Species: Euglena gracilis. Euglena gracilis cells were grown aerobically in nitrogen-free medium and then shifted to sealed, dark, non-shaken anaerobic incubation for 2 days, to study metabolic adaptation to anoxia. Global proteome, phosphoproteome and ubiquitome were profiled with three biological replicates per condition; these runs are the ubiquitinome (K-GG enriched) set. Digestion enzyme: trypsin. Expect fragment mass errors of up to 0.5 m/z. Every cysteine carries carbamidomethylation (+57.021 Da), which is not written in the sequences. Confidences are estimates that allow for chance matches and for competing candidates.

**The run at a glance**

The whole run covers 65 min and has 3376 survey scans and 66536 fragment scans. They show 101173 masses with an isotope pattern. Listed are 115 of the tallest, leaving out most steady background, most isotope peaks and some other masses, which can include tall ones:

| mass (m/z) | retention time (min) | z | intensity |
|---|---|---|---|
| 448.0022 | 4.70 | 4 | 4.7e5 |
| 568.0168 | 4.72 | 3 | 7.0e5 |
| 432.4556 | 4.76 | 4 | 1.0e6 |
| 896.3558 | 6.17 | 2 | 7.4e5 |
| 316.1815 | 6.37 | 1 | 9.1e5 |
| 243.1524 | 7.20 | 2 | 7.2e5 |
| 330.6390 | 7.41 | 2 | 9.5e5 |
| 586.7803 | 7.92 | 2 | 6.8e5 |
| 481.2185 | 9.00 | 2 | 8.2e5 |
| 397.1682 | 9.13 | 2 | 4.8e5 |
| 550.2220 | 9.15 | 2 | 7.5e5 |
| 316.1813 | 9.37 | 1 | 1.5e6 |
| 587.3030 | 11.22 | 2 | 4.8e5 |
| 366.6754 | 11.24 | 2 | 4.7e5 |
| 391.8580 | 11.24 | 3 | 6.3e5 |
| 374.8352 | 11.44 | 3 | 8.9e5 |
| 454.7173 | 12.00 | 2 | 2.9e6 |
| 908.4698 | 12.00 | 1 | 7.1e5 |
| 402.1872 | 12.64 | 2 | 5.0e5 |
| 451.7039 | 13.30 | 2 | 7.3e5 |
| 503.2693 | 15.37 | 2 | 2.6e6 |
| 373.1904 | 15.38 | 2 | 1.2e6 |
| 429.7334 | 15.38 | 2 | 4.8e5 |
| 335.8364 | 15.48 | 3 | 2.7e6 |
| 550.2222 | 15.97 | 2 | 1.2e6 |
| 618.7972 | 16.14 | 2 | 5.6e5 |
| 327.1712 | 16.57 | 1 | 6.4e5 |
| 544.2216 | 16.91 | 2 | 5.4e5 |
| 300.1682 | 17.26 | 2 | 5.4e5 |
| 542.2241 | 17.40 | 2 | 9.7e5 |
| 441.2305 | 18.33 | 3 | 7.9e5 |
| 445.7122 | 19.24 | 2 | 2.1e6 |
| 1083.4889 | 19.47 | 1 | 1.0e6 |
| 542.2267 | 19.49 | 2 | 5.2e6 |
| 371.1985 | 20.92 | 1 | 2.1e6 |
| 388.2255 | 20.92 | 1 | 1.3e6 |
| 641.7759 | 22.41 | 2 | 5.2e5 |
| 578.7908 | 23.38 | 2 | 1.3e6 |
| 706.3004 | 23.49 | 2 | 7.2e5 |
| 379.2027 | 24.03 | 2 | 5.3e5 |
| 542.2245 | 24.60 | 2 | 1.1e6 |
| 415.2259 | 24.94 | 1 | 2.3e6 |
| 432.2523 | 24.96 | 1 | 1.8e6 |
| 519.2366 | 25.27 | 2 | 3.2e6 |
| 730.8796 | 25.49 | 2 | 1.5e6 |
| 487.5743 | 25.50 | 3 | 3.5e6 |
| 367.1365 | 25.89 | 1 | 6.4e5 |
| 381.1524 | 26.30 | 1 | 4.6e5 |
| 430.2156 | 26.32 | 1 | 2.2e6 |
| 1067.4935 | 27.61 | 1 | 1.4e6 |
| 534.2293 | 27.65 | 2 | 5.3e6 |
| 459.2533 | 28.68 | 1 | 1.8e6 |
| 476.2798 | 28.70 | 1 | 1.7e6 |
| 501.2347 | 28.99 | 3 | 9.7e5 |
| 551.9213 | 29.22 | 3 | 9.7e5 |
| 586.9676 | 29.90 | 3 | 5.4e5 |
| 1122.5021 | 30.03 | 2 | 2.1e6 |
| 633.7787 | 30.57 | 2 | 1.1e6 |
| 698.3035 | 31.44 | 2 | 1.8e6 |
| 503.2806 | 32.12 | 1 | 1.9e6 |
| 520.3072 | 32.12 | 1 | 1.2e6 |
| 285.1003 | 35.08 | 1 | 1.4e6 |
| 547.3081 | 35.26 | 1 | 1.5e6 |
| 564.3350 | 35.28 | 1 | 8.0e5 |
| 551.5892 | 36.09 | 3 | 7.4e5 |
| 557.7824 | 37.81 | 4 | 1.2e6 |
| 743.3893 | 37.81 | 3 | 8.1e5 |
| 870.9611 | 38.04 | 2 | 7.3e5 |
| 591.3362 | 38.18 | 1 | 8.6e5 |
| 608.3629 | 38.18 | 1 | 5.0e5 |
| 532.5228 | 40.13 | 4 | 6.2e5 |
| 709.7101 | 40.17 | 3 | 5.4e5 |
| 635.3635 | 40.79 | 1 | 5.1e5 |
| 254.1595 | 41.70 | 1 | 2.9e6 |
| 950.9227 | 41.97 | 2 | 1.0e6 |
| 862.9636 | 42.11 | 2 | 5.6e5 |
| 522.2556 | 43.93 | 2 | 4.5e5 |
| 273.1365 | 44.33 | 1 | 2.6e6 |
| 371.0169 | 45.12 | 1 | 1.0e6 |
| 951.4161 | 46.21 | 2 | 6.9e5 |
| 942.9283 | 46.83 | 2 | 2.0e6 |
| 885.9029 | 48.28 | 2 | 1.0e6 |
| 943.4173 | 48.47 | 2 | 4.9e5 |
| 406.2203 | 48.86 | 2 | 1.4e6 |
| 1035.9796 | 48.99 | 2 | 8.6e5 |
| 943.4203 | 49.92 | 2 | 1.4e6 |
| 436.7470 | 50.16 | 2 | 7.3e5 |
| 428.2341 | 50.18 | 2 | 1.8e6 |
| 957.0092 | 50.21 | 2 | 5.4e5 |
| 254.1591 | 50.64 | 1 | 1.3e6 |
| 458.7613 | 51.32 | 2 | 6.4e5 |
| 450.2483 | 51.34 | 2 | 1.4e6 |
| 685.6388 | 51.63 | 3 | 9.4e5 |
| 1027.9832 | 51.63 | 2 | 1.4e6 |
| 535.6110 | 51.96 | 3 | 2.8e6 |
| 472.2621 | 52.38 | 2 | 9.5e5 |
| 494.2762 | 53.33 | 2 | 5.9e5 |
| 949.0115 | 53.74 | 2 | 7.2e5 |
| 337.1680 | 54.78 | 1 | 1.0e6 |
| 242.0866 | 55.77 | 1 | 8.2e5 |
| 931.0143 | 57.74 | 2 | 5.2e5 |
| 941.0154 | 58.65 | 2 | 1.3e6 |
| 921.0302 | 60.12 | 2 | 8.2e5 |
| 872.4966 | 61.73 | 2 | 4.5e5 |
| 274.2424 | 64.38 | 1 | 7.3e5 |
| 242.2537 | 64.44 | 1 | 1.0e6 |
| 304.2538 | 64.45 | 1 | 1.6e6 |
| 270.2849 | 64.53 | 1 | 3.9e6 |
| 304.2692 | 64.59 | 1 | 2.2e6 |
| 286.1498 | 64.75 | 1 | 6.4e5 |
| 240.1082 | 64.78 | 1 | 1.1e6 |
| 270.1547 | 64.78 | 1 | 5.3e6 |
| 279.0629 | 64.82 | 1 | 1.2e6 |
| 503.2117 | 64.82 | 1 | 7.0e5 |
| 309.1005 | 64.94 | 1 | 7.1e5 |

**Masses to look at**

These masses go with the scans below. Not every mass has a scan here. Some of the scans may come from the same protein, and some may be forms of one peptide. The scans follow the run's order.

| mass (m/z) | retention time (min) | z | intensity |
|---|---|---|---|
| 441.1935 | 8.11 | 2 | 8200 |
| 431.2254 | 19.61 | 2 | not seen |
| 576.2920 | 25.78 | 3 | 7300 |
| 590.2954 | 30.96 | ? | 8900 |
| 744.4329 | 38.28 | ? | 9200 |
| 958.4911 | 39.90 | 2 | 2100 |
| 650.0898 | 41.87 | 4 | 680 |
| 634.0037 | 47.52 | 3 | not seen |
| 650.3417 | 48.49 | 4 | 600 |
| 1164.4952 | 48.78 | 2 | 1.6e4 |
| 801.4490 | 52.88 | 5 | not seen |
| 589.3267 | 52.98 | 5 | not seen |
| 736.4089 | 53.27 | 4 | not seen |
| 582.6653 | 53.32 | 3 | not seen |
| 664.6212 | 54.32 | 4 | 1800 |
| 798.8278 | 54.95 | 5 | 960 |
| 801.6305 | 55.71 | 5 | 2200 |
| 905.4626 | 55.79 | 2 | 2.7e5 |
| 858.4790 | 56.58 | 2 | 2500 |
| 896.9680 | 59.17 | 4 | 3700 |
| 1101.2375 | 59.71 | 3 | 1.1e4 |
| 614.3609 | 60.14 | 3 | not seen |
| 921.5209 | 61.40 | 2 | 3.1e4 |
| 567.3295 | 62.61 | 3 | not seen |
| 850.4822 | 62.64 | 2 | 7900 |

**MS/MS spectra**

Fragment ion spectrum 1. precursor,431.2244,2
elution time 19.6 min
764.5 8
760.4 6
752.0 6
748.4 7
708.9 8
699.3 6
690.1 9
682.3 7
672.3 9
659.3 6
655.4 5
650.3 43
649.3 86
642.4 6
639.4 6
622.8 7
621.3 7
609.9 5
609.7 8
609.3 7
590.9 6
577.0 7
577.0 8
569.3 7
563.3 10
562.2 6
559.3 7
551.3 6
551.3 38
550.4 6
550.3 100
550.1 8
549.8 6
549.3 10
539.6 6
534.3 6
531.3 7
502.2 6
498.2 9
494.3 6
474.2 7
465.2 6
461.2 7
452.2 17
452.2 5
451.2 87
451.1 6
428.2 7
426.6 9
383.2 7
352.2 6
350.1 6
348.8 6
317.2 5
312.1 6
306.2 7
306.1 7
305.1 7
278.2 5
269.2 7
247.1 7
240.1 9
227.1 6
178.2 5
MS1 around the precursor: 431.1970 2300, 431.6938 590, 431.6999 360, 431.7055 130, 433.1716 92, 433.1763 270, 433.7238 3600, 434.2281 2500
Matched peaks: -
Interpretation: unassigned

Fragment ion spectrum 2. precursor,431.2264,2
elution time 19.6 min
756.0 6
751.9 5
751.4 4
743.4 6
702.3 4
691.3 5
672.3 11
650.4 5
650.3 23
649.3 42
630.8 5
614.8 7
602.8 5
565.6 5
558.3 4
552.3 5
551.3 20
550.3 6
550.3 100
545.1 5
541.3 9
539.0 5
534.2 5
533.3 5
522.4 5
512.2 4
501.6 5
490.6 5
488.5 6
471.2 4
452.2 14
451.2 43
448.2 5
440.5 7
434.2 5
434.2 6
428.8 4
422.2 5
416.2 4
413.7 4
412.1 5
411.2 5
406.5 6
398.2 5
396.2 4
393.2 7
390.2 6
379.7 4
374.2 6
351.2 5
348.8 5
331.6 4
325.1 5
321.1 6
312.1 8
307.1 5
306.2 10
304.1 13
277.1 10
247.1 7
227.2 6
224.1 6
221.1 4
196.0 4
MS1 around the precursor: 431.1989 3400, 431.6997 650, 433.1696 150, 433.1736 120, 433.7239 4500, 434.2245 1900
Matched peaks:
- 304.1: y2 +ER
- 451.2: y3 +F
- 550.3: y4 +V
- 649.3: y5 +V
- 312.1: b3 +DPV
- 411.2: b4 +V
- 558.3: b5 +F
- 434.2: y3-NH3
- 393.2: b4-H2O
- 452.2: y3 M+1
- 650.3: y5 M+1
Interpretation: DPVVFER
Conf.: probable
Also possible: none
Source protein: Chloroplast light-harvesting complex I protein Lhca1 (A4QPI5, Euglena gracilis)

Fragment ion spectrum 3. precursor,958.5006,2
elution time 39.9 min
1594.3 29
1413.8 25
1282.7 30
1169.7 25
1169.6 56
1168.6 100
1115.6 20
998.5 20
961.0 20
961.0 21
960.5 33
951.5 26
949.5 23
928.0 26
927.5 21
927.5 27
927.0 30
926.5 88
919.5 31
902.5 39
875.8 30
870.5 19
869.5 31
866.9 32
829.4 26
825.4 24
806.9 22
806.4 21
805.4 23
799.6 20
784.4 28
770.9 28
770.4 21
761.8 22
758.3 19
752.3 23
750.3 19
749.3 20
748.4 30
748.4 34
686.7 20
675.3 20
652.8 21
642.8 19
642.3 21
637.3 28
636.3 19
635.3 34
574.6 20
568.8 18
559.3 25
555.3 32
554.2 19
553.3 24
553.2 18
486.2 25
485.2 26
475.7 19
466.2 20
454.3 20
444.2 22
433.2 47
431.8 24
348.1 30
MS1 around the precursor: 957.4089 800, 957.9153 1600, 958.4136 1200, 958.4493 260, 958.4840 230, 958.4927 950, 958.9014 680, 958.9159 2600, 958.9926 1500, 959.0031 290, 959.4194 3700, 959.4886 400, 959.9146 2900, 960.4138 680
Matched peaks:
- 555.3: y5
- 642.3: y6 +S
- 770.4: y7 +Q
- 869.5: y8 +V
- 998.5: y9 +E
- 1168.6: y11 +GL
- 866.9: y16^2
- 902.5: y17^2 +A
- 635.3: b6
- 748.4: b7 +L
- 805.4: b8 +G
- 949.5: precursor-H2O^2
- 870.5: y8 M+1
- 1169.6: y11 M+1
Interpretation: LAMTAM(ox)LGLEVQSHITGK
Conf.: uncertain
Also possible: LAM(ox)TAMLGLEVQSHITGK [outside chance]; LAM(ox)TAMLGLEVQSHLTGK [outside chance]
Source protein: Chloroplast light-harvesting complex I protein Lhca1 (A4QPI5, Euglena gracilis)

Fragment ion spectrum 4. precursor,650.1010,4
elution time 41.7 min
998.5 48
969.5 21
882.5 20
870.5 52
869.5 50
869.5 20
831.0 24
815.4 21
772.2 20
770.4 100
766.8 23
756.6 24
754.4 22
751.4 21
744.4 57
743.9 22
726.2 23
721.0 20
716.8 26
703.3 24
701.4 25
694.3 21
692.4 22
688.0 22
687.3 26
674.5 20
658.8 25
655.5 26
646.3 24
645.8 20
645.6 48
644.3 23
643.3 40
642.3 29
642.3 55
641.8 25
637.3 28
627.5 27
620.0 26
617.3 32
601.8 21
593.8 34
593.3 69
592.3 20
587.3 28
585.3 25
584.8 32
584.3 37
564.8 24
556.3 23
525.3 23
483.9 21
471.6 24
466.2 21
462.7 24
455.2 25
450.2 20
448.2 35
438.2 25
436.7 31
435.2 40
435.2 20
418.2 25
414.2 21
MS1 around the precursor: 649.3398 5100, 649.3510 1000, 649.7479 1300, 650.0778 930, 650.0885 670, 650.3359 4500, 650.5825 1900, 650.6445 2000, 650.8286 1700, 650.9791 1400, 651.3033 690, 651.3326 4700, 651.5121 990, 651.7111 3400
Matched peaks:
- 418.2: y4
- 642.3: y6 +SH
- 770.4: y7 +Q
- 869.5: y8 +V
- 435.2: y8^2
- 998.5: y9 +E
- 584.8: y11^2 +GL
- 882.5: b8
- 593.3: b11^2 +MTA
- 658.8: b12^2 +M
- 744.4: b14^2 +LG
- 525.3: b5-NH3
- 645.6: precursor-H2O^4
Interpretation: EIKNGRLAMTAMLGLEVQSHITGK
Conf.: uncertain
Also possible: EIKNGRLAMTAMLGLEVQSHLTGK [uncertain]
Source protein: Chloroplast light-harvesting complex I protein Lhca1 (A4QPI5, Euglena gracilis)

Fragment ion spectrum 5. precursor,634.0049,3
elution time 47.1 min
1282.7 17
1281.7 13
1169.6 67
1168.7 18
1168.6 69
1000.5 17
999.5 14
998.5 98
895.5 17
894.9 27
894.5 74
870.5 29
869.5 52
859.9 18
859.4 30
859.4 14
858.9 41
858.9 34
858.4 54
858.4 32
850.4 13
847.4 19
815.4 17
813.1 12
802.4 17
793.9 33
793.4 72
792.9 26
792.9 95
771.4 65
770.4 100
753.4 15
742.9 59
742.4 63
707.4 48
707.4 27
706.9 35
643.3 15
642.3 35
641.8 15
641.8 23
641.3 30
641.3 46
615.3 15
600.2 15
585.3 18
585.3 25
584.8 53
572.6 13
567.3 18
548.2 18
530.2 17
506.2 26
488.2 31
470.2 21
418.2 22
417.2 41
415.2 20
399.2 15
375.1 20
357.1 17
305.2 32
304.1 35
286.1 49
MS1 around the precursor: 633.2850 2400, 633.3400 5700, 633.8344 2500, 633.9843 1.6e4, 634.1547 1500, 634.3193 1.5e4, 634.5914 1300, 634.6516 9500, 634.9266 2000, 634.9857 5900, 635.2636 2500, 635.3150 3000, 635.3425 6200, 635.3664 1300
Matched peaks:
- 305.2: y3 +TGK
- 418.2: y4 +I
- 642.3: y6 +SH
- 770.4: y7 +Q
- 869.5: y8 +V
- 998.5: y9 +E
- 1168.6: y11 +GL
- 584.8: y11^2
- 1281.7: y12 +L
- 641.3: y12^2
- 707.4: y13^2 +M
- 742.9: y14^2 +A
- 792.9: y15^2 +T
- 858.4: y16^2 +M
- 894.5: y17^2 +A
- 417.2: b4
- 488.2: b5 +A
- 753.4: y7-NH3
- 399.2: b4-H2O
- 470.2: b5-H2O
- 643.3: y6 M+1
- 870.5: y8 M+1
- 999.5: y9 M+1
Interpretation: LAMTAMLGLEVQSHITGK
Conf.: uncertain
Also possible: LAMTAMLGLEVQSHLTGK [uncertain]
Source protein: Chloroplast light-harvesting complex I protein Lhca1 (A4QPI5, Euglena gracilis)

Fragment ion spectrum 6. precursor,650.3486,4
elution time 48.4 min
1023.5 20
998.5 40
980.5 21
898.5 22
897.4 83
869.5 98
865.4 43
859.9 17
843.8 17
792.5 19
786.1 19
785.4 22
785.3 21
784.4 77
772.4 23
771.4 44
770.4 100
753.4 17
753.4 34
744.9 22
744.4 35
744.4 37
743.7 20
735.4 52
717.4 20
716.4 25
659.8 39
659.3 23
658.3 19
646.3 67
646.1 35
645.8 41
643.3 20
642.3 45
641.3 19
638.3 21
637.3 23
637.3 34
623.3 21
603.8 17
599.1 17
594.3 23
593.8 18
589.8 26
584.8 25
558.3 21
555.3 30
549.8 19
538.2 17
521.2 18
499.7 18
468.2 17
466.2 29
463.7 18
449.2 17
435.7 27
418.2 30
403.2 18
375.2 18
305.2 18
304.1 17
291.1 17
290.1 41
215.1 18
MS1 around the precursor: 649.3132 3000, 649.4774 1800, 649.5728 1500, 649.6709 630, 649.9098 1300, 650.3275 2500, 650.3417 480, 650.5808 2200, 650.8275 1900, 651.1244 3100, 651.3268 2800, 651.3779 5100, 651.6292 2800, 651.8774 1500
Matched peaks:
- 305.2: y3 +TGK
- 418.2: y4 +I
- 555.3: y5 +H
- 642.3: y6 +S
- 770.4: y7 +Q
- 869.5: y8 +V
- 998.5: y9 +E
- 499.7: y9^2
- 641.3: y12^2 +LGL
- 558.3: b10^2
- 593.8: b11^2 +A
- 659.8: b12^2 +M
- 716.4: b13^2 +L
- 744.4: b14^2 +G
- 538.2: y5-NH3
- 753.4: y7-NH3
- 980.5: y9-H2O
- 468.2: b4-H2O
- 735.4: b14-H2O^2
- 215.1: a2
- 584.8: y11^2 or b11-H2O^2
- 865.4: b16^2 or b8-H2O
- 645.8: precursor-H2O^4
- 643.3: y6 M+1
- 771.4: y7 M+1
Interpretation: EIKN(deam)GRLAMTAMLGLEVQSHITGK
Conf.: uncertain
Also possible: EIKN(deam)GRLAMTAMLGLEVQSHLTGK [uncertain]
Source protein: Chloroplast light-harvesting complex I protein Lhca1 (A4QPI5, Euglena gracilis)

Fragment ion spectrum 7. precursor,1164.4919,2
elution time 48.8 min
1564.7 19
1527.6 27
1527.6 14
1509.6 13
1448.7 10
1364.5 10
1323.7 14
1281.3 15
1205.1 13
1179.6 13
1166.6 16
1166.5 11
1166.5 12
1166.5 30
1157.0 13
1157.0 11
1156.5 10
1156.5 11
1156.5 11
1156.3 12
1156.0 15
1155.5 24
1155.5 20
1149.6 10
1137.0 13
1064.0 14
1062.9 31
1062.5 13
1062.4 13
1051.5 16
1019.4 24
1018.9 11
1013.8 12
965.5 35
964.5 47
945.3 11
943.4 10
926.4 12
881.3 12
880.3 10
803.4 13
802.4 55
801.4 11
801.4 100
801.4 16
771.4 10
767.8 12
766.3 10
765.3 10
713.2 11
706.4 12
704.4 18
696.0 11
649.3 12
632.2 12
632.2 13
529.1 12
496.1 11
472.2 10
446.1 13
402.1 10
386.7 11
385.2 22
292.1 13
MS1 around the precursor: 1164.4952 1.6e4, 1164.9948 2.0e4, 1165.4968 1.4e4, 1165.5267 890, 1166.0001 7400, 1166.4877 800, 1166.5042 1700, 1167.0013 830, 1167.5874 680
Matched peaks:
- 385.2: y3 +PLR
- 704.4: y6 +GFD
- 801.4: y7 +P
- 964.5: y8 +Y
- 1051.5: y9 +S
- 1179.6: y10 +Q
- 1448.7: y13 +GPD
- 1018.9: y18^2
- 1062.9: y19^2 +S
- 292.1: b3 +GFS
- 765.3: b7
- 880.3: b8 +D
- 1364.5: b13
- 1527.6: b14 +Y
- 632.2: b6-H2O
- 1509.6: b14-H2O
- 1155.5: precursor-H2O^2
- 965.5: y8 M+1
Interpretation: GFSWN(deam)GDDGPDQSYPGFDPLR
Conf.: favoured
Also possible: none
Source protein: Chloroplast light-harvesting complex I protein Lhca1 (A4QPI5, Euglena gracilis), if the peptide is right

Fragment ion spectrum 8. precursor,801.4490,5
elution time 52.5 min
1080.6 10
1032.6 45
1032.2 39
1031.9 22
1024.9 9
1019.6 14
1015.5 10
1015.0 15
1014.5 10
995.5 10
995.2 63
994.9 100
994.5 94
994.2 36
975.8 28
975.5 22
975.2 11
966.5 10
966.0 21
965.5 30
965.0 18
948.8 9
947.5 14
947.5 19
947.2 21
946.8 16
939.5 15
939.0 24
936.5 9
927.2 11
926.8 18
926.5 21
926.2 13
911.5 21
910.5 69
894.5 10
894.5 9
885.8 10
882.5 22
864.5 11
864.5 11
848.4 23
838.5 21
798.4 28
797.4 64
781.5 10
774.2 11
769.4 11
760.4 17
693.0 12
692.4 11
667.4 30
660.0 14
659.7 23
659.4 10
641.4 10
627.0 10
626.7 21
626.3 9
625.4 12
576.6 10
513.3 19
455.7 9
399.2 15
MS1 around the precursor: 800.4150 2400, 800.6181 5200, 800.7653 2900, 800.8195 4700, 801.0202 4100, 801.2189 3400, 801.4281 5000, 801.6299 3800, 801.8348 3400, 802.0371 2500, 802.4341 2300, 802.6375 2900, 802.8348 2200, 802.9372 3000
Matched peaks:
- 513.3: y4
- 641.4: y5 +Q
- 769.4: y6 +Q
- 882.5: y7 +L
- 1019.6: y8 +H
- 965.0: y18^2
- 1014.5: y19^2 +V
- 994.5: y27^3
- 1032.2: y28^3 +L
- 625.4: b6
- 797.4: b8 +TA
- 910.5: b9 +L
- 455.7: b9^2
- 1080.6: b11 +LG
- 939.0: b17^2
- 399.2: b8^2 or y3-NH3
- 864.5: y7-H2O or y15^2
- 798.4: b8 M+1
- 911.5: b9 M+1
Interpretation: NGRLALTALLGFEVQRHVVGGSPLANLAEHLQQPLQR
Conf.: probable
Also possible: none
Source protein: a variant or close relative of Chloroplast light-harvesting complex I protein Lhca1 (A4QPI5, Euglena gracilis)

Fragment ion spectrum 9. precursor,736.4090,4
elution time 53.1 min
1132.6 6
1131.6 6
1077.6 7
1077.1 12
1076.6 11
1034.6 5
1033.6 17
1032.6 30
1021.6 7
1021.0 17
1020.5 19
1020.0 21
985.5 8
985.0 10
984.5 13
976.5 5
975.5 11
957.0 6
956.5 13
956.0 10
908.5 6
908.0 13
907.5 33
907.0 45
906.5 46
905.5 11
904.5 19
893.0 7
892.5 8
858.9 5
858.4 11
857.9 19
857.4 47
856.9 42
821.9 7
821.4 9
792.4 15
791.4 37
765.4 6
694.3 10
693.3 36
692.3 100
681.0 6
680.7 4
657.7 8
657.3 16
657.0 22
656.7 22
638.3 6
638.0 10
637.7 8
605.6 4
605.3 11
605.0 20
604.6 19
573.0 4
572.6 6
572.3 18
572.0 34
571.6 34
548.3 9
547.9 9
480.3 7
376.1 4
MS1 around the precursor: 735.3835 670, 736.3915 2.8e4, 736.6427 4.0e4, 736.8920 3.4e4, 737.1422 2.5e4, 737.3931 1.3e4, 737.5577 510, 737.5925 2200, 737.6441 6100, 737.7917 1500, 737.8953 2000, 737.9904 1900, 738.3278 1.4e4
Matched peaks:
- 480.3: y4
- 692.3: y6 +PD
- 791.4: y7 +V
- 904.5: y8 +L
- 975.5: y9 +A
- 1032.6: y10 +G
- 1131.6: y11 +V
- 821.4: b14^2
- 548.3: b14^3
- 857.4: b15^2 +A
- 572.0: b15^3
- 906.5: b16^2 +V
- 605.0: b16^3
- 956.5: b17^2 +V
- 638.0: b17^3
- 984.5: b18^2 +G
- 657.0: b18^3
- 1020.0: b19^2 +A
- 1077.1: b20^2 +L
- 693.3: y6 M+1
- 792.4: y7 M+1
- 905.5: y8 M+1
- 976.5: y9 M+1
- 1033.6: y10 M+1
Interpretation: MRIAEVYHGRLAMLAVVGALVPDYLGK
Conf.: probable
Also possible: none
Source protein: a variant or close relative of Chloroplast light-harvesting complex I protein Lhca1 (A4QPI5, Euglena gracilis)

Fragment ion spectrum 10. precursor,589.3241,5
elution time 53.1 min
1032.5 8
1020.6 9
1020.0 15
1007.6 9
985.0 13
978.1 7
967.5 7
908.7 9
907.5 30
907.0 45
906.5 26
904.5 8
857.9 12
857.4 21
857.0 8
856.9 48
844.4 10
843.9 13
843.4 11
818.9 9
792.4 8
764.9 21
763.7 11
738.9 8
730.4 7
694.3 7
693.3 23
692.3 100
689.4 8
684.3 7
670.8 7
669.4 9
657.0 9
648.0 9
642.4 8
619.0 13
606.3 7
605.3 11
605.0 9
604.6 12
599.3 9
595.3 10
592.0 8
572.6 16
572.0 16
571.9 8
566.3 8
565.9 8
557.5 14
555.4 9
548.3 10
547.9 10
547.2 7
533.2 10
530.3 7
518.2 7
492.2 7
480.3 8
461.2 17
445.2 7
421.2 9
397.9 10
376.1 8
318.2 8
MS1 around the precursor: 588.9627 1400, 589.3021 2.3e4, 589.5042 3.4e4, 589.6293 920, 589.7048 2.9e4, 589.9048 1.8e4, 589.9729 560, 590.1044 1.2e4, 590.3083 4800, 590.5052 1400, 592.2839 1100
The same neutral mass as scan 9, in a different charge state and at about the same time. The peaks in common include scan 9's b18^2, b19^2, y4, y6, y8 and y10.
Matched peaks:
- 480.3: y4
- 595.3: y5 +D
- 692.3: y6 +P
- 904.5: y8 +LV
- 1032.5: y10 +GA
- 856.9: b15^2
- 907.0: b16^2 +V
- 985.0: b18^2 +VG
- 1020.0: b19^2 +A
- 693.3: y6 M+1
Interpretation: MRIAEVYHGRLAMLAVVGALVPDYLGK
Conf.: probable
Also possible: none
Source protein: a variant or close relative of Chloroplast light-harvesting complex I protein Lhca1 (A4QPI5, Euglena gracilis)

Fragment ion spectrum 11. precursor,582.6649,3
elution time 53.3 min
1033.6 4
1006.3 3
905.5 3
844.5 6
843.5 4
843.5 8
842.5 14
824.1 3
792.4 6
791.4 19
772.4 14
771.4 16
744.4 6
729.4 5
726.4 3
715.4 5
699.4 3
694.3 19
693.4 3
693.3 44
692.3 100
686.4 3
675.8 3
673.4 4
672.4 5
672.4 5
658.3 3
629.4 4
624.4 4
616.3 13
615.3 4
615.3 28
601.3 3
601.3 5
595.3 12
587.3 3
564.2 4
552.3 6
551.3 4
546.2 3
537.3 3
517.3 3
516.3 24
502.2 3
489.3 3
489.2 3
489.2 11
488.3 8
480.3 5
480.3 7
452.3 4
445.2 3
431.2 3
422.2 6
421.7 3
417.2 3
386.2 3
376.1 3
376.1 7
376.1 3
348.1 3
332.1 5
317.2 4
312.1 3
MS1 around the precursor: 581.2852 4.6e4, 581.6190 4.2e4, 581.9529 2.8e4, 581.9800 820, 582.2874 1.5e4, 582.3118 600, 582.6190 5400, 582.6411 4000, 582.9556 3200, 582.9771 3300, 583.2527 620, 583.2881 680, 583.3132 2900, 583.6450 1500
Against scan 10, this peptide measures about 1196.61 Da lighter. Shared peaks include that scan's y4, y5 and y6.
Matched peaks:
- 317.2: y3 +LGK
- 480.3: y4 +Y
- 595.3: y5 +D
- 692.3: y6 +P
- 791.4: y7 +V
- 332.1: b3 +LAM(ox)
- 445.2: b4 +L
- 516.3: b5 +A
- 615.3: b6 +V
- 771.4: b8 +VG
- 842.5: b9 +A
- 715.4: b14^2
- 517.3: b5 M+1
- 693.3: y6 M+1
- 792.4: y7 M+1
- 843.5: b9 M+1
Interpretation: LAM(ox)LAVVGALVPDYLGK
Conf.: probable
Also possible: none
Source protein: a variant or close relative of Chloroplast light-harvesting complex I protein Lhca1 (A4QPI5, Euglena gracilis)

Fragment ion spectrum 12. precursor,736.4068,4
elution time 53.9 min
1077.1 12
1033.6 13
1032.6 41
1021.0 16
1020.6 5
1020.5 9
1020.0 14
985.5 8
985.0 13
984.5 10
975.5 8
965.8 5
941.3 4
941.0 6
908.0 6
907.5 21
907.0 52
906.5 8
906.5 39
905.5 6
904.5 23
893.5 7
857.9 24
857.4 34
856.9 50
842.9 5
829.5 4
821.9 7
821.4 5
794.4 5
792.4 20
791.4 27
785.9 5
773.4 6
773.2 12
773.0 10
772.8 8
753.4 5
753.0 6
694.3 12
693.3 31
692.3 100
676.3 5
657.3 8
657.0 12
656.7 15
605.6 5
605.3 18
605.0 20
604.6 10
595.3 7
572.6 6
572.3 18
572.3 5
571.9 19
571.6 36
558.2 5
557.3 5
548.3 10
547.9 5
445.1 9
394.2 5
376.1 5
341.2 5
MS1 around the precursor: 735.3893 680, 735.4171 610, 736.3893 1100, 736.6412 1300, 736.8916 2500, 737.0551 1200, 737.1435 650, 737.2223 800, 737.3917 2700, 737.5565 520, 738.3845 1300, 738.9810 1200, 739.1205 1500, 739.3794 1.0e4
The same precursor as scan 9. Recurring here: scan 9's b18^3, b19^2, b20^2, y6, y7, y8, y9 and y10.
Matched peaks:
- 595.3: y5
- 692.3: y6 +P
- 791.4: y7 +V
- 904.5: y8 +L
- 975.5: y9 +A
- 1032.6: y10 +G
- 821.4: b14^2
- 548.3: b14^3
- 856.9: b15^2 +A
- 571.6: b15^3
- 907.0: b16^2 +V
- 605.0: b16^3
- 985.0: b18^2 +VG
- 657.0: b18^3
- 1020.0: b19^2 +A
- 1077.1: b20^2 +L
- 773.2: y15^2 or y7-H2O
- 693.3: y6 M+1
- 905.5: y8 M+1
- 1033.6: y10 M+1
Interpretation: MRIAEVYHGRLAMLAVVGALVPDYLGK
Conf.: probable
Also possible: none
Source protein: a variant or close relative of Chloroplast light-harvesting complex I protein Lhca1 (A4QPI5, Euglena gracilis)

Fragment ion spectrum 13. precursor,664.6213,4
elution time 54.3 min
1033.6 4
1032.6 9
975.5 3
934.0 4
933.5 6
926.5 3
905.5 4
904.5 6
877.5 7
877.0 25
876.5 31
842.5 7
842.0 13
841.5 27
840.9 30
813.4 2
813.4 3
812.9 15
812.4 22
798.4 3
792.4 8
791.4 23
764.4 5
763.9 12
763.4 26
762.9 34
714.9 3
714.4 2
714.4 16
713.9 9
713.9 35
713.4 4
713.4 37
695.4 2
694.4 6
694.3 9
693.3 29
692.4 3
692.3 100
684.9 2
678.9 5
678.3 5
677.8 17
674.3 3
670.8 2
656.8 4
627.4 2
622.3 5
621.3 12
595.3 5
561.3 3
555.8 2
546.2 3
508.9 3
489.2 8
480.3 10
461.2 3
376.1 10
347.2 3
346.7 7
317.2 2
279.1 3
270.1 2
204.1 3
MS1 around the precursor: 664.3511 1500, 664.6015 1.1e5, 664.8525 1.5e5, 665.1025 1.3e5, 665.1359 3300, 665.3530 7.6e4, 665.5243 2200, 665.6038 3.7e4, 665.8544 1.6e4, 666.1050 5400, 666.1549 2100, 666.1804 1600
Relative to scan 10, the neutral mass is about 287.13 Da lighter. Recurring here: that scan's y4, y5, y6, y8 and y10. Moved by the same mass, divided by the ion's charge: scan 10's b15^2 to 713.9 (b13^2 here), b19^2 to 876.5 (b17^2 here).
Matched peaks:
- 204.1: y2 +GK
- 317.2: y3 +L
- 480.3: y4 +Y
- 595.3: y5 +D
- 692.3: y6 +P
- 346.7: y6^2
- 791.4: y7 +V
- 904.5: y8 +L
- 975.5: y9 +A
- 1032.6: y10 +G
- 926.5: b8
- 555.8: b10^2 +LA
- 621.3: b11^2 +M
- 677.8: b12^2 +L
- 713.9: b13^2 +A
- 762.9: b14^2 +V
- 812.4: b15^2 +V
- 840.9: b16^2 +G
- 876.5: b17^2 +A
- 674.3: y6-H2O
- 792.4: y7 M+1
- 905.5: y8 M+1
- 1033.6: y10 M+1
Interpretation: IAEVYHGRLAMLAVVGALVPDYLGK
Conf.: secure
Also possible: none
Source protein: a variant or close relative of Chloroplast light-harvesting complex I protein Lhca1 (A4QPI5, Euglena gracilis)

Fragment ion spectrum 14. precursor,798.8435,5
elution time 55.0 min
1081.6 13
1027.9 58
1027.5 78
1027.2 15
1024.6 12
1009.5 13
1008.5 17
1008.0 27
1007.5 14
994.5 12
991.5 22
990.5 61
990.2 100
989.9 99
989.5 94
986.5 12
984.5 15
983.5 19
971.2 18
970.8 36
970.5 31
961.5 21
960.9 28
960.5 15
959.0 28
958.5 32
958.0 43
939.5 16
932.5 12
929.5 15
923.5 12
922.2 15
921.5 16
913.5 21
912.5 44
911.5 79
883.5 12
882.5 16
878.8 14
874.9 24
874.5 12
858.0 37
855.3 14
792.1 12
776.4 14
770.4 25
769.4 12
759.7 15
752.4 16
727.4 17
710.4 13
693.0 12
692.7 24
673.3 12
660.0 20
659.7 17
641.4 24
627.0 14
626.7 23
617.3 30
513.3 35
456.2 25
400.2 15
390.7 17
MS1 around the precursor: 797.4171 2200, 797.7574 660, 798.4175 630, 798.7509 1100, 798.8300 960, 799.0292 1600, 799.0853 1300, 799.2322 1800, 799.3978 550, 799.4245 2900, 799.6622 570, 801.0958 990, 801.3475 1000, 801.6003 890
Matched peaks:
- 641.4: y5
- 769.4: y6 +Q
- 882.5: y7 +L
- 958.0: y18^2
- 1008.0: y19^2 +V
- 970.8: y26^3
- 989.9: y27^3 +G
- 1027.5: y28^3 +L
- 727.4: b7
- 911.5: b9 +AL
- 456.2: b9^2
- 1024.6: b10 +L
- 1081.6: b11 +G
- 939.5: b17^2
- 710.4: b7-NH3
- 770.4: a8
- 513.3: y4 or b5
- 660.0: y11^2 or b18^3
- 752.4: y6-NH3 or y13^2
- 929.5: y17^2 or b27^3
- 912.5: b9 M+1
Interpretation: N(deam)GRLALTALLGFEVQRHVVGGSPLANLADHLQQPLQR
Conf.: probable
Also possible: none
Source protein: a variant or close relative of Chloroplast light-harvesting complex I protein Lhca1 (A4QPI5, Euglena gracilis)

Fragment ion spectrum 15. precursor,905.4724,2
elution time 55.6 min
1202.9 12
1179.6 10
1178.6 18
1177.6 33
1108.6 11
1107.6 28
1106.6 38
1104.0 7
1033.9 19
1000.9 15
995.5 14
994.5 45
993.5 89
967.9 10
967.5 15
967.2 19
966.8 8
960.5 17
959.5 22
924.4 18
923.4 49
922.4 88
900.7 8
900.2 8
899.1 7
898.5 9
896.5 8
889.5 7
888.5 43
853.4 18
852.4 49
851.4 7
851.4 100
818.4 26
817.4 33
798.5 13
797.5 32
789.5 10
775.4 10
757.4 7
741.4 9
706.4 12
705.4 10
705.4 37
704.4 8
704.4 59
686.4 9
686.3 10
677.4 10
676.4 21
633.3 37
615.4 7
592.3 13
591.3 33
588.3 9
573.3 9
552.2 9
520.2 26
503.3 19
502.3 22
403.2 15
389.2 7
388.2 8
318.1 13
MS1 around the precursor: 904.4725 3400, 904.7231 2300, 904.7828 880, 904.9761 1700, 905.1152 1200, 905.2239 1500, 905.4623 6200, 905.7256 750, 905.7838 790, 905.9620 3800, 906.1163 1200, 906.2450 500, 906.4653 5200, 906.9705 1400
Matched peaks:
- 851.4: y6
- 922.4: y7 +A
- 993.5: y8 +A
- 1106.6: y9 +I
- 1177.6: y10 +A
- 318.1: b3 +LGF
- 502.3: b5 +IA
- 633.3: b6 +M
- 704.4: b7 +A
- 817.4: b8 +I
- 888.5: b9 +A
- 959.5: b10 +A
- 615.4: b6-H2O
- 686.3: b7-H2O
- 403.2: a4
- 676.4: a7
- 789.5: a8
- 896.5: precursor-H2O^2
- 889.5: b9 M+1
- 923.4: y7 M+1
- 994.5: y8 M+1
- 1107.6: y9 M+1
- 1178.6: y10 M+1
Interpretation: LGFIAMAIAAPTEYWR
Conf.: probable
Also possible: none
Source protein: a variant or close relative of Chloroplast light-harvesting complex I protein Lhca1 (A4QPI5, Euglena gracilis)

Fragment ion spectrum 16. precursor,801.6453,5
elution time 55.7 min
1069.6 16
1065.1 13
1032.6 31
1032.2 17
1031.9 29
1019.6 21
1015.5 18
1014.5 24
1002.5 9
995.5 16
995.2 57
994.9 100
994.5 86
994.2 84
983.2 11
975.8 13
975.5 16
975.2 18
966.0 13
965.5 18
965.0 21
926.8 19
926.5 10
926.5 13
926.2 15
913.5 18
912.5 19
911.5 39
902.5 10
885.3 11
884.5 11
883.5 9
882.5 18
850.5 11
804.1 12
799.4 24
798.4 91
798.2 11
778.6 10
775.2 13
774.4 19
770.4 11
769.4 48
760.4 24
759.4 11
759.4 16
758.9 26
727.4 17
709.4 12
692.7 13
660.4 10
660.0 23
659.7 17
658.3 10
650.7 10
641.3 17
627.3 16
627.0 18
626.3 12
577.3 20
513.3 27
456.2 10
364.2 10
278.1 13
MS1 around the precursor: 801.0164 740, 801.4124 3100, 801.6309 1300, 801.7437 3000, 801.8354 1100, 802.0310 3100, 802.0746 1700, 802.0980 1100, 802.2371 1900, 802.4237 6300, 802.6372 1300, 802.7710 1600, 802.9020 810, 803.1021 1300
Relative to scan 8, this peptide measures about 0.98 Da heavier. Recurring here: that scan's b9^2, y5, y6, y7, y8, y18^2, y19^2 and y27^3.
Matched peaks:
- 641.3: y5
- 769.4: y6 +Q
- 882.5: y7 +L
- 1019.6: y8 +H
- 965.0: y18^2
- 1014.5: y19^2 +V
- 994.5: y27^3
- 626.3: b6
- 727.4: b7 +T
- 364.2: b7^2
- 798.4: b8 +A
- 911.5: b9 +L
- 456.2: b9^2
- 1002.5: y8-NH3
- 709.4: b7-H2O
- 513.3: y4 or b5
- 770.4: y6 M+1
- 799.4: b8 M+1
- 883.5: y7 M+1
- 912.5: b9 M+1
Interpretation: N(deam)GRLALTALLGFEVQRHVVGGSPLANLAEHLQQPLQR
Conf.: probable
Also possible: none
Source protein: a variant or close relative of Chloroplast light-harvesting complex I protein Lhca1 (A4QPI5, Euglena gracilis)

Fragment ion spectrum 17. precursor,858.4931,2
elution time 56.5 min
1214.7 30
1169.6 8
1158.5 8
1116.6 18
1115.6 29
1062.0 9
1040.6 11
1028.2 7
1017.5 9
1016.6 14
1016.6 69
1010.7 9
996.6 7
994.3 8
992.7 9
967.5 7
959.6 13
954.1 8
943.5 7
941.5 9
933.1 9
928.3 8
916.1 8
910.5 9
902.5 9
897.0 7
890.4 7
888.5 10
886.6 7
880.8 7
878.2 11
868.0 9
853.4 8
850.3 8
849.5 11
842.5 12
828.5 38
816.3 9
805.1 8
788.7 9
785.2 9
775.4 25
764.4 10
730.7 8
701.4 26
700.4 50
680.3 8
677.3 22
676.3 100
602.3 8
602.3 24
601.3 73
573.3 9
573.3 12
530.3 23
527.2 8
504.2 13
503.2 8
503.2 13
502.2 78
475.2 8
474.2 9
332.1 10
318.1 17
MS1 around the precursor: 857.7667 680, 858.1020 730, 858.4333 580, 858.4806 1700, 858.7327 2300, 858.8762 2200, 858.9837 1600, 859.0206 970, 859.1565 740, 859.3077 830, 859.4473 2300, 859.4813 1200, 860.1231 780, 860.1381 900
Matched peaks:
- 676.3: y6
- 775.4: y7 +V
- 888.5: y8 +L
- 959.6: y9 +A
- 1016.6: y10 +G
- 1115.6: y11 +V
- 1214.7: y12 +V
- 318.1: b3 +VAM(ox)
- 502.2: b5 +LA
- 601.3: b6 +V
- 700.4: b7 +V
- 828.5: b9 +GA
- 941.5: b10 +L
- 1040.6: b11 +V
- 474.2: a5
- 573.3: a6
- 849.5: precursor-H2O^2
- 503.2: b5 M+1
- 602.3: b6 M+1
- 677.3: y6 M+1
- 701.4: b7 M+1
- 1116.6: y11 M+1
Interpretation: VAM(ox)LAVVGALVPDFLGK
Conf.: secure
Also possible: none
Source protein: Chloroplast light-harvesting complex I protein Lhca3 (A4QPI1, Euglena gracilis)

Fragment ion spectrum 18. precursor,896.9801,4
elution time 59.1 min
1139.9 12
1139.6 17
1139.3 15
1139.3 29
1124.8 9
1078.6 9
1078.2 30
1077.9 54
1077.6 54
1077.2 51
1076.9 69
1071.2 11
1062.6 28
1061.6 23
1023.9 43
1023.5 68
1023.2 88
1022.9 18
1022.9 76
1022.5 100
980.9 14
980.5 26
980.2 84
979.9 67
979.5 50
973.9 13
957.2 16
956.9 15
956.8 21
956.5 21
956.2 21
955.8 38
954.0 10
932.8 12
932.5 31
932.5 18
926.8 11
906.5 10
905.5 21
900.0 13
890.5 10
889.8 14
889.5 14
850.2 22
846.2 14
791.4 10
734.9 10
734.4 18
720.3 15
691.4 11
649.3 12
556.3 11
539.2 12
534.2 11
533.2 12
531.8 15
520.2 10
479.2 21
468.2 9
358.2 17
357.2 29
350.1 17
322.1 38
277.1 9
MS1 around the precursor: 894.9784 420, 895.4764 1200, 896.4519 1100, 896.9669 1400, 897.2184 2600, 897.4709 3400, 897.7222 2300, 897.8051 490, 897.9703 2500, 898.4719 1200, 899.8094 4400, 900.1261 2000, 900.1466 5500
Matched peaks:
- 905.5: y8
- 1061.6: y10 +GV
- 900.0: y17^2
- 889.8: y26^3
- 932.5: y27^3 +Q
- 955.8: y28^3 +A
- 979.9: y29^3 +A
- 1022.5: y30^3 +E
- 1076.9: y31^3 +Y
- 1139.3: y32^3 +W
- 357.2: b3 +GIW
- 520.2: b4 +Y
- 649.3: b5 +E
- 720.3: b6 +A
- 791.4: b7 +A
- 906.5: y8 M+1
Interpretation: GIWYEAAQNAGIGVKEVAIFTAAYGVFEVARGVK
Conf.: probable
Also possible: none
Source protein: a variant or close relative of Chloroplast light-harvesting complex I protein Lhca1 (A4QPI5, Euglena gracilis)

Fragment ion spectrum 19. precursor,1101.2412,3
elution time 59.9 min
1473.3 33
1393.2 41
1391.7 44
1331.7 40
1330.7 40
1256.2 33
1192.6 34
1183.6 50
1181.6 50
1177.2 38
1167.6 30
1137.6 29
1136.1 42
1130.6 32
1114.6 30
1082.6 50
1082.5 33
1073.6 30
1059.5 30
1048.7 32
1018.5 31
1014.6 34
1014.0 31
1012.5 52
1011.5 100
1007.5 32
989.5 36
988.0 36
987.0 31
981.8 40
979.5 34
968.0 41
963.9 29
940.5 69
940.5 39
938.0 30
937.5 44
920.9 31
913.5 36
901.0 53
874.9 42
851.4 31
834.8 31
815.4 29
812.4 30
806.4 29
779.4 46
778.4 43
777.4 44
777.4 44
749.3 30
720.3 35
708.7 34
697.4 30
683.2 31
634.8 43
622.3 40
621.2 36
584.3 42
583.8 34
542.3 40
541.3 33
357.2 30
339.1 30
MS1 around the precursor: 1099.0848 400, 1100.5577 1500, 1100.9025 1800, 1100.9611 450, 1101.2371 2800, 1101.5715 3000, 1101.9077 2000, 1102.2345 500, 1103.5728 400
Matched peaks:
- 621.2: y5
- 777.4: y7 +GV
- 940.5: y8 +Y
- 1011.5: y9 +A
- 1082.6: y10 +A
- 1183.6: y11 +T
- 1330.7: y12 +F
- 1014.0: y19^2
- 1256.2: y24^2
- 1391.7: y27^2 +EAA
- 1473.3: y28^2 +Y
- 357.2: b3 +GIW
- 1181.6: b23^2
- 339.1: b3-H2O
- 720.3: b6 or y6
- 1012.5: y9 M+1
- 1331.7: y12 M+1
Interpretation: GIWYEAAQ(deam)NAGIGVKEVAIFTAAYGVFEVAR
Conf.: uncertain
Also possible: GIWYEAAQN(deam)AGIGVKEVAIFTAAYGVFEVAR [outside chance]; GIWYEAAQNAGIGVKEVAIFTAAYGVFEVAR isolated at M+1 [outside chance]
Source protein: a variant or close relative of Chloroplast light-harvesting complex I protein Lhca1 (A4QPI5, Euglena gracilis), if the peptide is right

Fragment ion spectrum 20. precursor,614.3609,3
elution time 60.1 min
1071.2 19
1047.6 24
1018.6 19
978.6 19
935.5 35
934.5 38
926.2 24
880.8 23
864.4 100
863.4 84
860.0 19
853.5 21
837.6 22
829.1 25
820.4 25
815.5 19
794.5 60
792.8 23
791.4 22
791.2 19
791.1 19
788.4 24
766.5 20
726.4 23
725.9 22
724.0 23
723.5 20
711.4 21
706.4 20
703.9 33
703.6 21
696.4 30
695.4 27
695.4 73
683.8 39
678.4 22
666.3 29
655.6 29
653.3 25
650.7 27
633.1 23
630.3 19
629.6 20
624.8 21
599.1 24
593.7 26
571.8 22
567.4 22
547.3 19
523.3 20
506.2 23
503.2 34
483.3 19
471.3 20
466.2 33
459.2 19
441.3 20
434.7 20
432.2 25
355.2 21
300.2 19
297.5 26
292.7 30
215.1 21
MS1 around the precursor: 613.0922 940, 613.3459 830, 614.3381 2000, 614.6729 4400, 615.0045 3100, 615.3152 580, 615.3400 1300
Matched peaks:
- 653.3: y4
- 863.4: y6 +PL
- 432.2: y6^2
- 934.5: y7 +A
- 1047.6: y8 +I
- 864.4: y15^2
- 567.4: b6
- 695.4: b7 +Q
- 794.5: b8 +V
- 978.6: b10 +IA
- 506.2: y3-H2O
- 678.4: b7-NH3
- 355.2: a4
- 766.5: y5 or a8
Interpretation: LGLVALQVIAPLEYWR
Conf.: secure
Also possible: none
Source protein: Chloroplast light-harvesting complex I protein Lhca1 (A4QPI5, Euglena gracilis)

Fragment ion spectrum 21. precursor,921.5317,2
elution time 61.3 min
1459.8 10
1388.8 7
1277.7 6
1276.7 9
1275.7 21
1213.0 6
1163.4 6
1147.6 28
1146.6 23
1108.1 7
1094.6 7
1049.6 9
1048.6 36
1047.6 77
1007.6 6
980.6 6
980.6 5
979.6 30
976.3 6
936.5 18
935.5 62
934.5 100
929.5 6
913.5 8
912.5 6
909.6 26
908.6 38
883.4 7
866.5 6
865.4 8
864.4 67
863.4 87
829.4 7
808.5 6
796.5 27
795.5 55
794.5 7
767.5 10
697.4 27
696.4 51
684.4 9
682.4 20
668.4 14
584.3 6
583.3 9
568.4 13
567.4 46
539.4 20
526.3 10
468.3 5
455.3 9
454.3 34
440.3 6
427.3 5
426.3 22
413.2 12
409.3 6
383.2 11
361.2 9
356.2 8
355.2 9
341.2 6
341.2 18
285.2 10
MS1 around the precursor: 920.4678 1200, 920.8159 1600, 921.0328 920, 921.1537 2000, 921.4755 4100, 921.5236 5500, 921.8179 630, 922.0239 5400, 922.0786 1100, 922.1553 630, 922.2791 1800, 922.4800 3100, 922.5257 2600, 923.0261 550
Against scan 20, this peptide measures about 0.99 Da heavier. The peaks in common include that scan's b6, y6, y7 and y8.
Matched peaks:
- 361.2: y2 +WR
- 863.4: y6
- 934.5: y7 +A
- 1047.6: y8 +I
- 1146.6: y9 +V
- 1275.7: y10 +Q(deam)
- 1388.8: y11 +L
- 1459.8: y12 +A
- 383.2: b4
- 454.3: b5 +A
- 567.4: b6 +L
- 696.4: b7 +Q(deam)
- 795.5: b8 +V
- 908.6: b9 +I
- 979.6: b10 +A
- 355.2: a4
- 426.3: a5
- 539.4: a6
- 668.4: a7
- 767.5: a8
- 912.5: precursor-H2O^2
- 913.5: precursor-NH3^2
- 455.3: b5 M+1
- 568.4: b6 M+1
- 697.4: b7 M+1
- 796.5: b8 M+1
- 909.6: b9 M+1
- 935.5: y7 M+1
- 980.6: b10 M+1
- 1048.6: y8 M+1
- 1276.7: y10 M+1
Interpretation: LGLVALQ(deam)VIAPLEYWR
Conf.: secure
Also possible: none
Source protein: Chloroplast light-harvesting complex I protein Lhca1 (A4QPI5, Euglena gracilis)

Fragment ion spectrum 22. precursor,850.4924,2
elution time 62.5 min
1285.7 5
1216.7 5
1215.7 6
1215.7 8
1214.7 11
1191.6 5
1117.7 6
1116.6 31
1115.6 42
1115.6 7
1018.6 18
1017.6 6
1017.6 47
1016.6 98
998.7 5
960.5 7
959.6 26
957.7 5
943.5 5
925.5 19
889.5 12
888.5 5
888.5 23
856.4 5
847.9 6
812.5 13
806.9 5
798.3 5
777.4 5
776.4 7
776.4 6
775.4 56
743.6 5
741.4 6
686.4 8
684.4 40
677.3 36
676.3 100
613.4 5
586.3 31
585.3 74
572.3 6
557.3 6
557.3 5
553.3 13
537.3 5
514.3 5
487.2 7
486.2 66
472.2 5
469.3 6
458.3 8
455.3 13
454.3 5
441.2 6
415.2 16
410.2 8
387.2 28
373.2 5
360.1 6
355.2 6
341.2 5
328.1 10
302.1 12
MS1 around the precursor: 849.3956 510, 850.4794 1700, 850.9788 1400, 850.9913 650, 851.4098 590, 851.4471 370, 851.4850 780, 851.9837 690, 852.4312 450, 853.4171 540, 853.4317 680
Compared with scan 17, this peptide measures about 16.00 Da lighter. Recurring here: that scan's y6, y7, y8, y9, y10, y11 and y12. Moved by the same mass: that scan's b3 to 302.1, b5 to 486.2, b6 to 585.3, b7 to 684.4, b9 to 812.5.
Matched peaks:
- 676.3: y6
- 775.4: y7 +V
- 888.5: y8 +L
- 959.6: y9 +A
- 1016.6: y10 +G
- 1115.6: y11 +V
- 1214.7: y12 +V
- 1285.7: y13 +A
- 302.1: b3 +VAM
- 415.2: b4 +L
- 486.2: b5 +A
- 585.3: b6 +V
- 684.4: b7 +V
- 741.4: b8 +G
- 812.5: b9 +A
- 925.5: b10 +L
- 469.3: b5-NH3
- 387.2: a4
- 458.3: a5
- 557.3: a6
- 487.2: b5 M+1
- 586.3: b6 M+1
- 677.3: y6 M+1
- 776.4: y7 M+1
- 960.5: y9 M+1
- 1017.6: y10 M+1
- 1116.6: y11 M+1
- 1215.7: y12 M+1
Interpretation: VAMLAVVGALVPDFLGK
Conf.: secure
Also possible: none
Source protein: Chloroplast light-harvesting complex I protein Lhca3 (A4QPI1, Euglena gracilis)

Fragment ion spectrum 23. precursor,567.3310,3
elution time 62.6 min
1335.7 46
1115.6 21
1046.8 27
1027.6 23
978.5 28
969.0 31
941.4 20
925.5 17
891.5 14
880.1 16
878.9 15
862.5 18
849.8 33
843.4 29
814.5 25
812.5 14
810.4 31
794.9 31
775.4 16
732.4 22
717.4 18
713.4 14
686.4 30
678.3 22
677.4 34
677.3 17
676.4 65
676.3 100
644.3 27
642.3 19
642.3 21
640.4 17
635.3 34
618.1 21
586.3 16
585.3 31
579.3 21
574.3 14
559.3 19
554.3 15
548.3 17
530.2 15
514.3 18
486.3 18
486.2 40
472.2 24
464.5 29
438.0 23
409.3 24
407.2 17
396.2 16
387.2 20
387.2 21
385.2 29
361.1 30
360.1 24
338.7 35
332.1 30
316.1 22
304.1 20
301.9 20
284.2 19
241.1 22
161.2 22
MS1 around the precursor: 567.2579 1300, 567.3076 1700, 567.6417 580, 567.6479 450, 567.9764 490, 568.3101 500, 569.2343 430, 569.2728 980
The same neutral mass as scan 22, at another charge and at about the same time. The peaks in common include scan 22's b5, b6, b9, b10, y6, y7 and y11.
Matched peaks:
- 579.3: y5
- 676.3: y6 +P
- 338.7: y6^2
- 775.4: y7 +V
- 1115.6: y11
- 486.2: b5
- 585.3: b6 +V
- 812.5: b9 +VGA
- 407.2: b9^2
- 925.5: b10 +L
- 284.2: b3-H2O
- 387.2: a4
- 586.3: b6 M+1
Interpretation: VAMLAVVGALVPDFLGK
Conf.: secure
Also possible: none
Source protein: Chloroplast light-harvesting complex I protein Lhca3 (A4QPI1, Euglena gracilis)

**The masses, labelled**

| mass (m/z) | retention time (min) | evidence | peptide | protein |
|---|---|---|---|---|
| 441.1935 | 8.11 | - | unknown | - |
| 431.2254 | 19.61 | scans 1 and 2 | DPVVFER | Chloroplast light-harvesting complex I protein Lhca1 (A4QPI5) |
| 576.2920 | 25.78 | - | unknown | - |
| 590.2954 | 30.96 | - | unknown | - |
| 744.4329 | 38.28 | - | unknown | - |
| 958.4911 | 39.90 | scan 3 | LAMTAM(ox)LGLEVQSHITGK (site uncertain) | Chloroplast light-harvesting complex I protein Lhca1 (A4QPI5) |
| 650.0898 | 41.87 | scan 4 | EIKNGRLAMTAMLGLEVQSHITGK (I or L uncertain) | Chloroplast light-harvesting complex I protein Lhca1 (A4QPI5) |
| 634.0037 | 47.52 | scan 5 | LAMTAMLGLEVQSHITGK (I or L uncertain) | Chloroplast light-harvesting complex I protein Lhca1 (A4QPI5) |
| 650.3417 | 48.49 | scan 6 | EIKN(deam)GRLAMTAMLGLEVQSHITGK (I or L uncertain) | Chloroplast light-harvesting complex I protein Lhca1 (A4QPI5) |
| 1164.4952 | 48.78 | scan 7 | GFSWN(deam)GDDGPDQSYPGFDPLR (uncertain) | Chloroplast light-harvesting complex I protein Lhca1 (A4QPI5), if the peptide is right |
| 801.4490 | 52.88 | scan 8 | NGRLALTALLGFEVQRHVVGGSPLANLAEHLQQPLQR | a variant or close relative of Chloroplast light-harvesting complex I protein Lhca1 (A4QPI5) |
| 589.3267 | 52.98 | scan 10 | MRIAEVYHGRLAMLAVVGALVPDYLGK | a variant or close relative of Chloroplast light-harvesting complex I protein Lhca1 (A4QPI5) |
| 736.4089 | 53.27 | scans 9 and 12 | MRIAEVYHGRLAMLAVVGALVPDYLGK | a variant or close relative of Chloroplast light-harvesting complex I protein Lhca1 (A4QPI5) |
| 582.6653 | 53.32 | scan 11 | LAM(ox)LAVVGALVPDYLGK | a variant or close relative of Chloroplast light-harvesting complex I protein Lhca1 (A4QPI5) |
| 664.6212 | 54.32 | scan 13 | IAEVYHGRLAMLAVVGALVPDYLGK | a variant or close relative of Chloroplast light-harvesting complex I protein Lhca1 (A4QPI5) |
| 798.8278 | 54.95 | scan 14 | N(deam)GRLALTALLGFEVQRHVVGGSPLANLADHLQQPLQR | a variant or close relative of Chloroplast light-harvesting complex I protein Lhca1 (A4QPI5) |
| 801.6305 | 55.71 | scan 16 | N(deam)GRLALTALLGFEVQRHVVGGSPLANLAEHLQQPLQR | a variant or close relative of Chloroplast light-harvesting complex I protein Lhca1 (A4QPI5) |
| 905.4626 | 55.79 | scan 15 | LGFIAMAIAAPTEYWR | a variant or close relative of Chloroplast light-harvesting complex I protein Lhca1 (A4QPI5) |
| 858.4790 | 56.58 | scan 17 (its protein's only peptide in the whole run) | VAM(ox)LAVVGALVPDFLGK | Chloroplast light-harvesting complex I protein Lhca3 (A4QPI1) (rests on one peptide) |
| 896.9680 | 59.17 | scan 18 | GIWYEAAQNAGIGVKEVAIFTAAYGVFEVARGVK | a variant or close relative of Chloroplast light-harvesting complex I protein Lhca1 (A4QPI5) |
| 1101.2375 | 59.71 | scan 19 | GIWYEAAQ(deam)NAGIGVKEVAIFTAAYGVFEVAR (only a guess) | a variant or close relative of Chloroplast light-harvesting complex I protein Lhca1 (A4QPI5), if the peptide is right |
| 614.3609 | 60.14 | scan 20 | LGLVALQVIAPLEYWR | Chloroplast light-harvesting complex I protein Lhca1 (A4QPI5) |
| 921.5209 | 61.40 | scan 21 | LGLVALQ(deam)VIAPLEYWR | Chloroplast light-harvesting complex I protein Lhca1 (A4QPI5) |
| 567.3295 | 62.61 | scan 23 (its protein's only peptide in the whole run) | VAMLAVVGALVPDFLGK | Chloroplast light-harvesting complex I protein Lhca3 (A4QPI1) (rests on one peptide) |
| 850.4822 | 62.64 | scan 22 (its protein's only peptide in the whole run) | VAMLAVVGALVPDFLGK | Chloroplast light-harvesting complex I protein Lhca3 (A4QPI1) (rests on one peptide) |

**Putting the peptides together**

- Scans 2, 3, 4, 5, 6, 8, 9, 10, 11, 12, 13, 14, 15, 16, 18, 20 and 21: 11 peptides of Chloroplast light-harvesting complex I protein Lhca1 (A4QPI5, Euglena gracilis) or of its close relatives. Scans 7 and 19 may belong here too.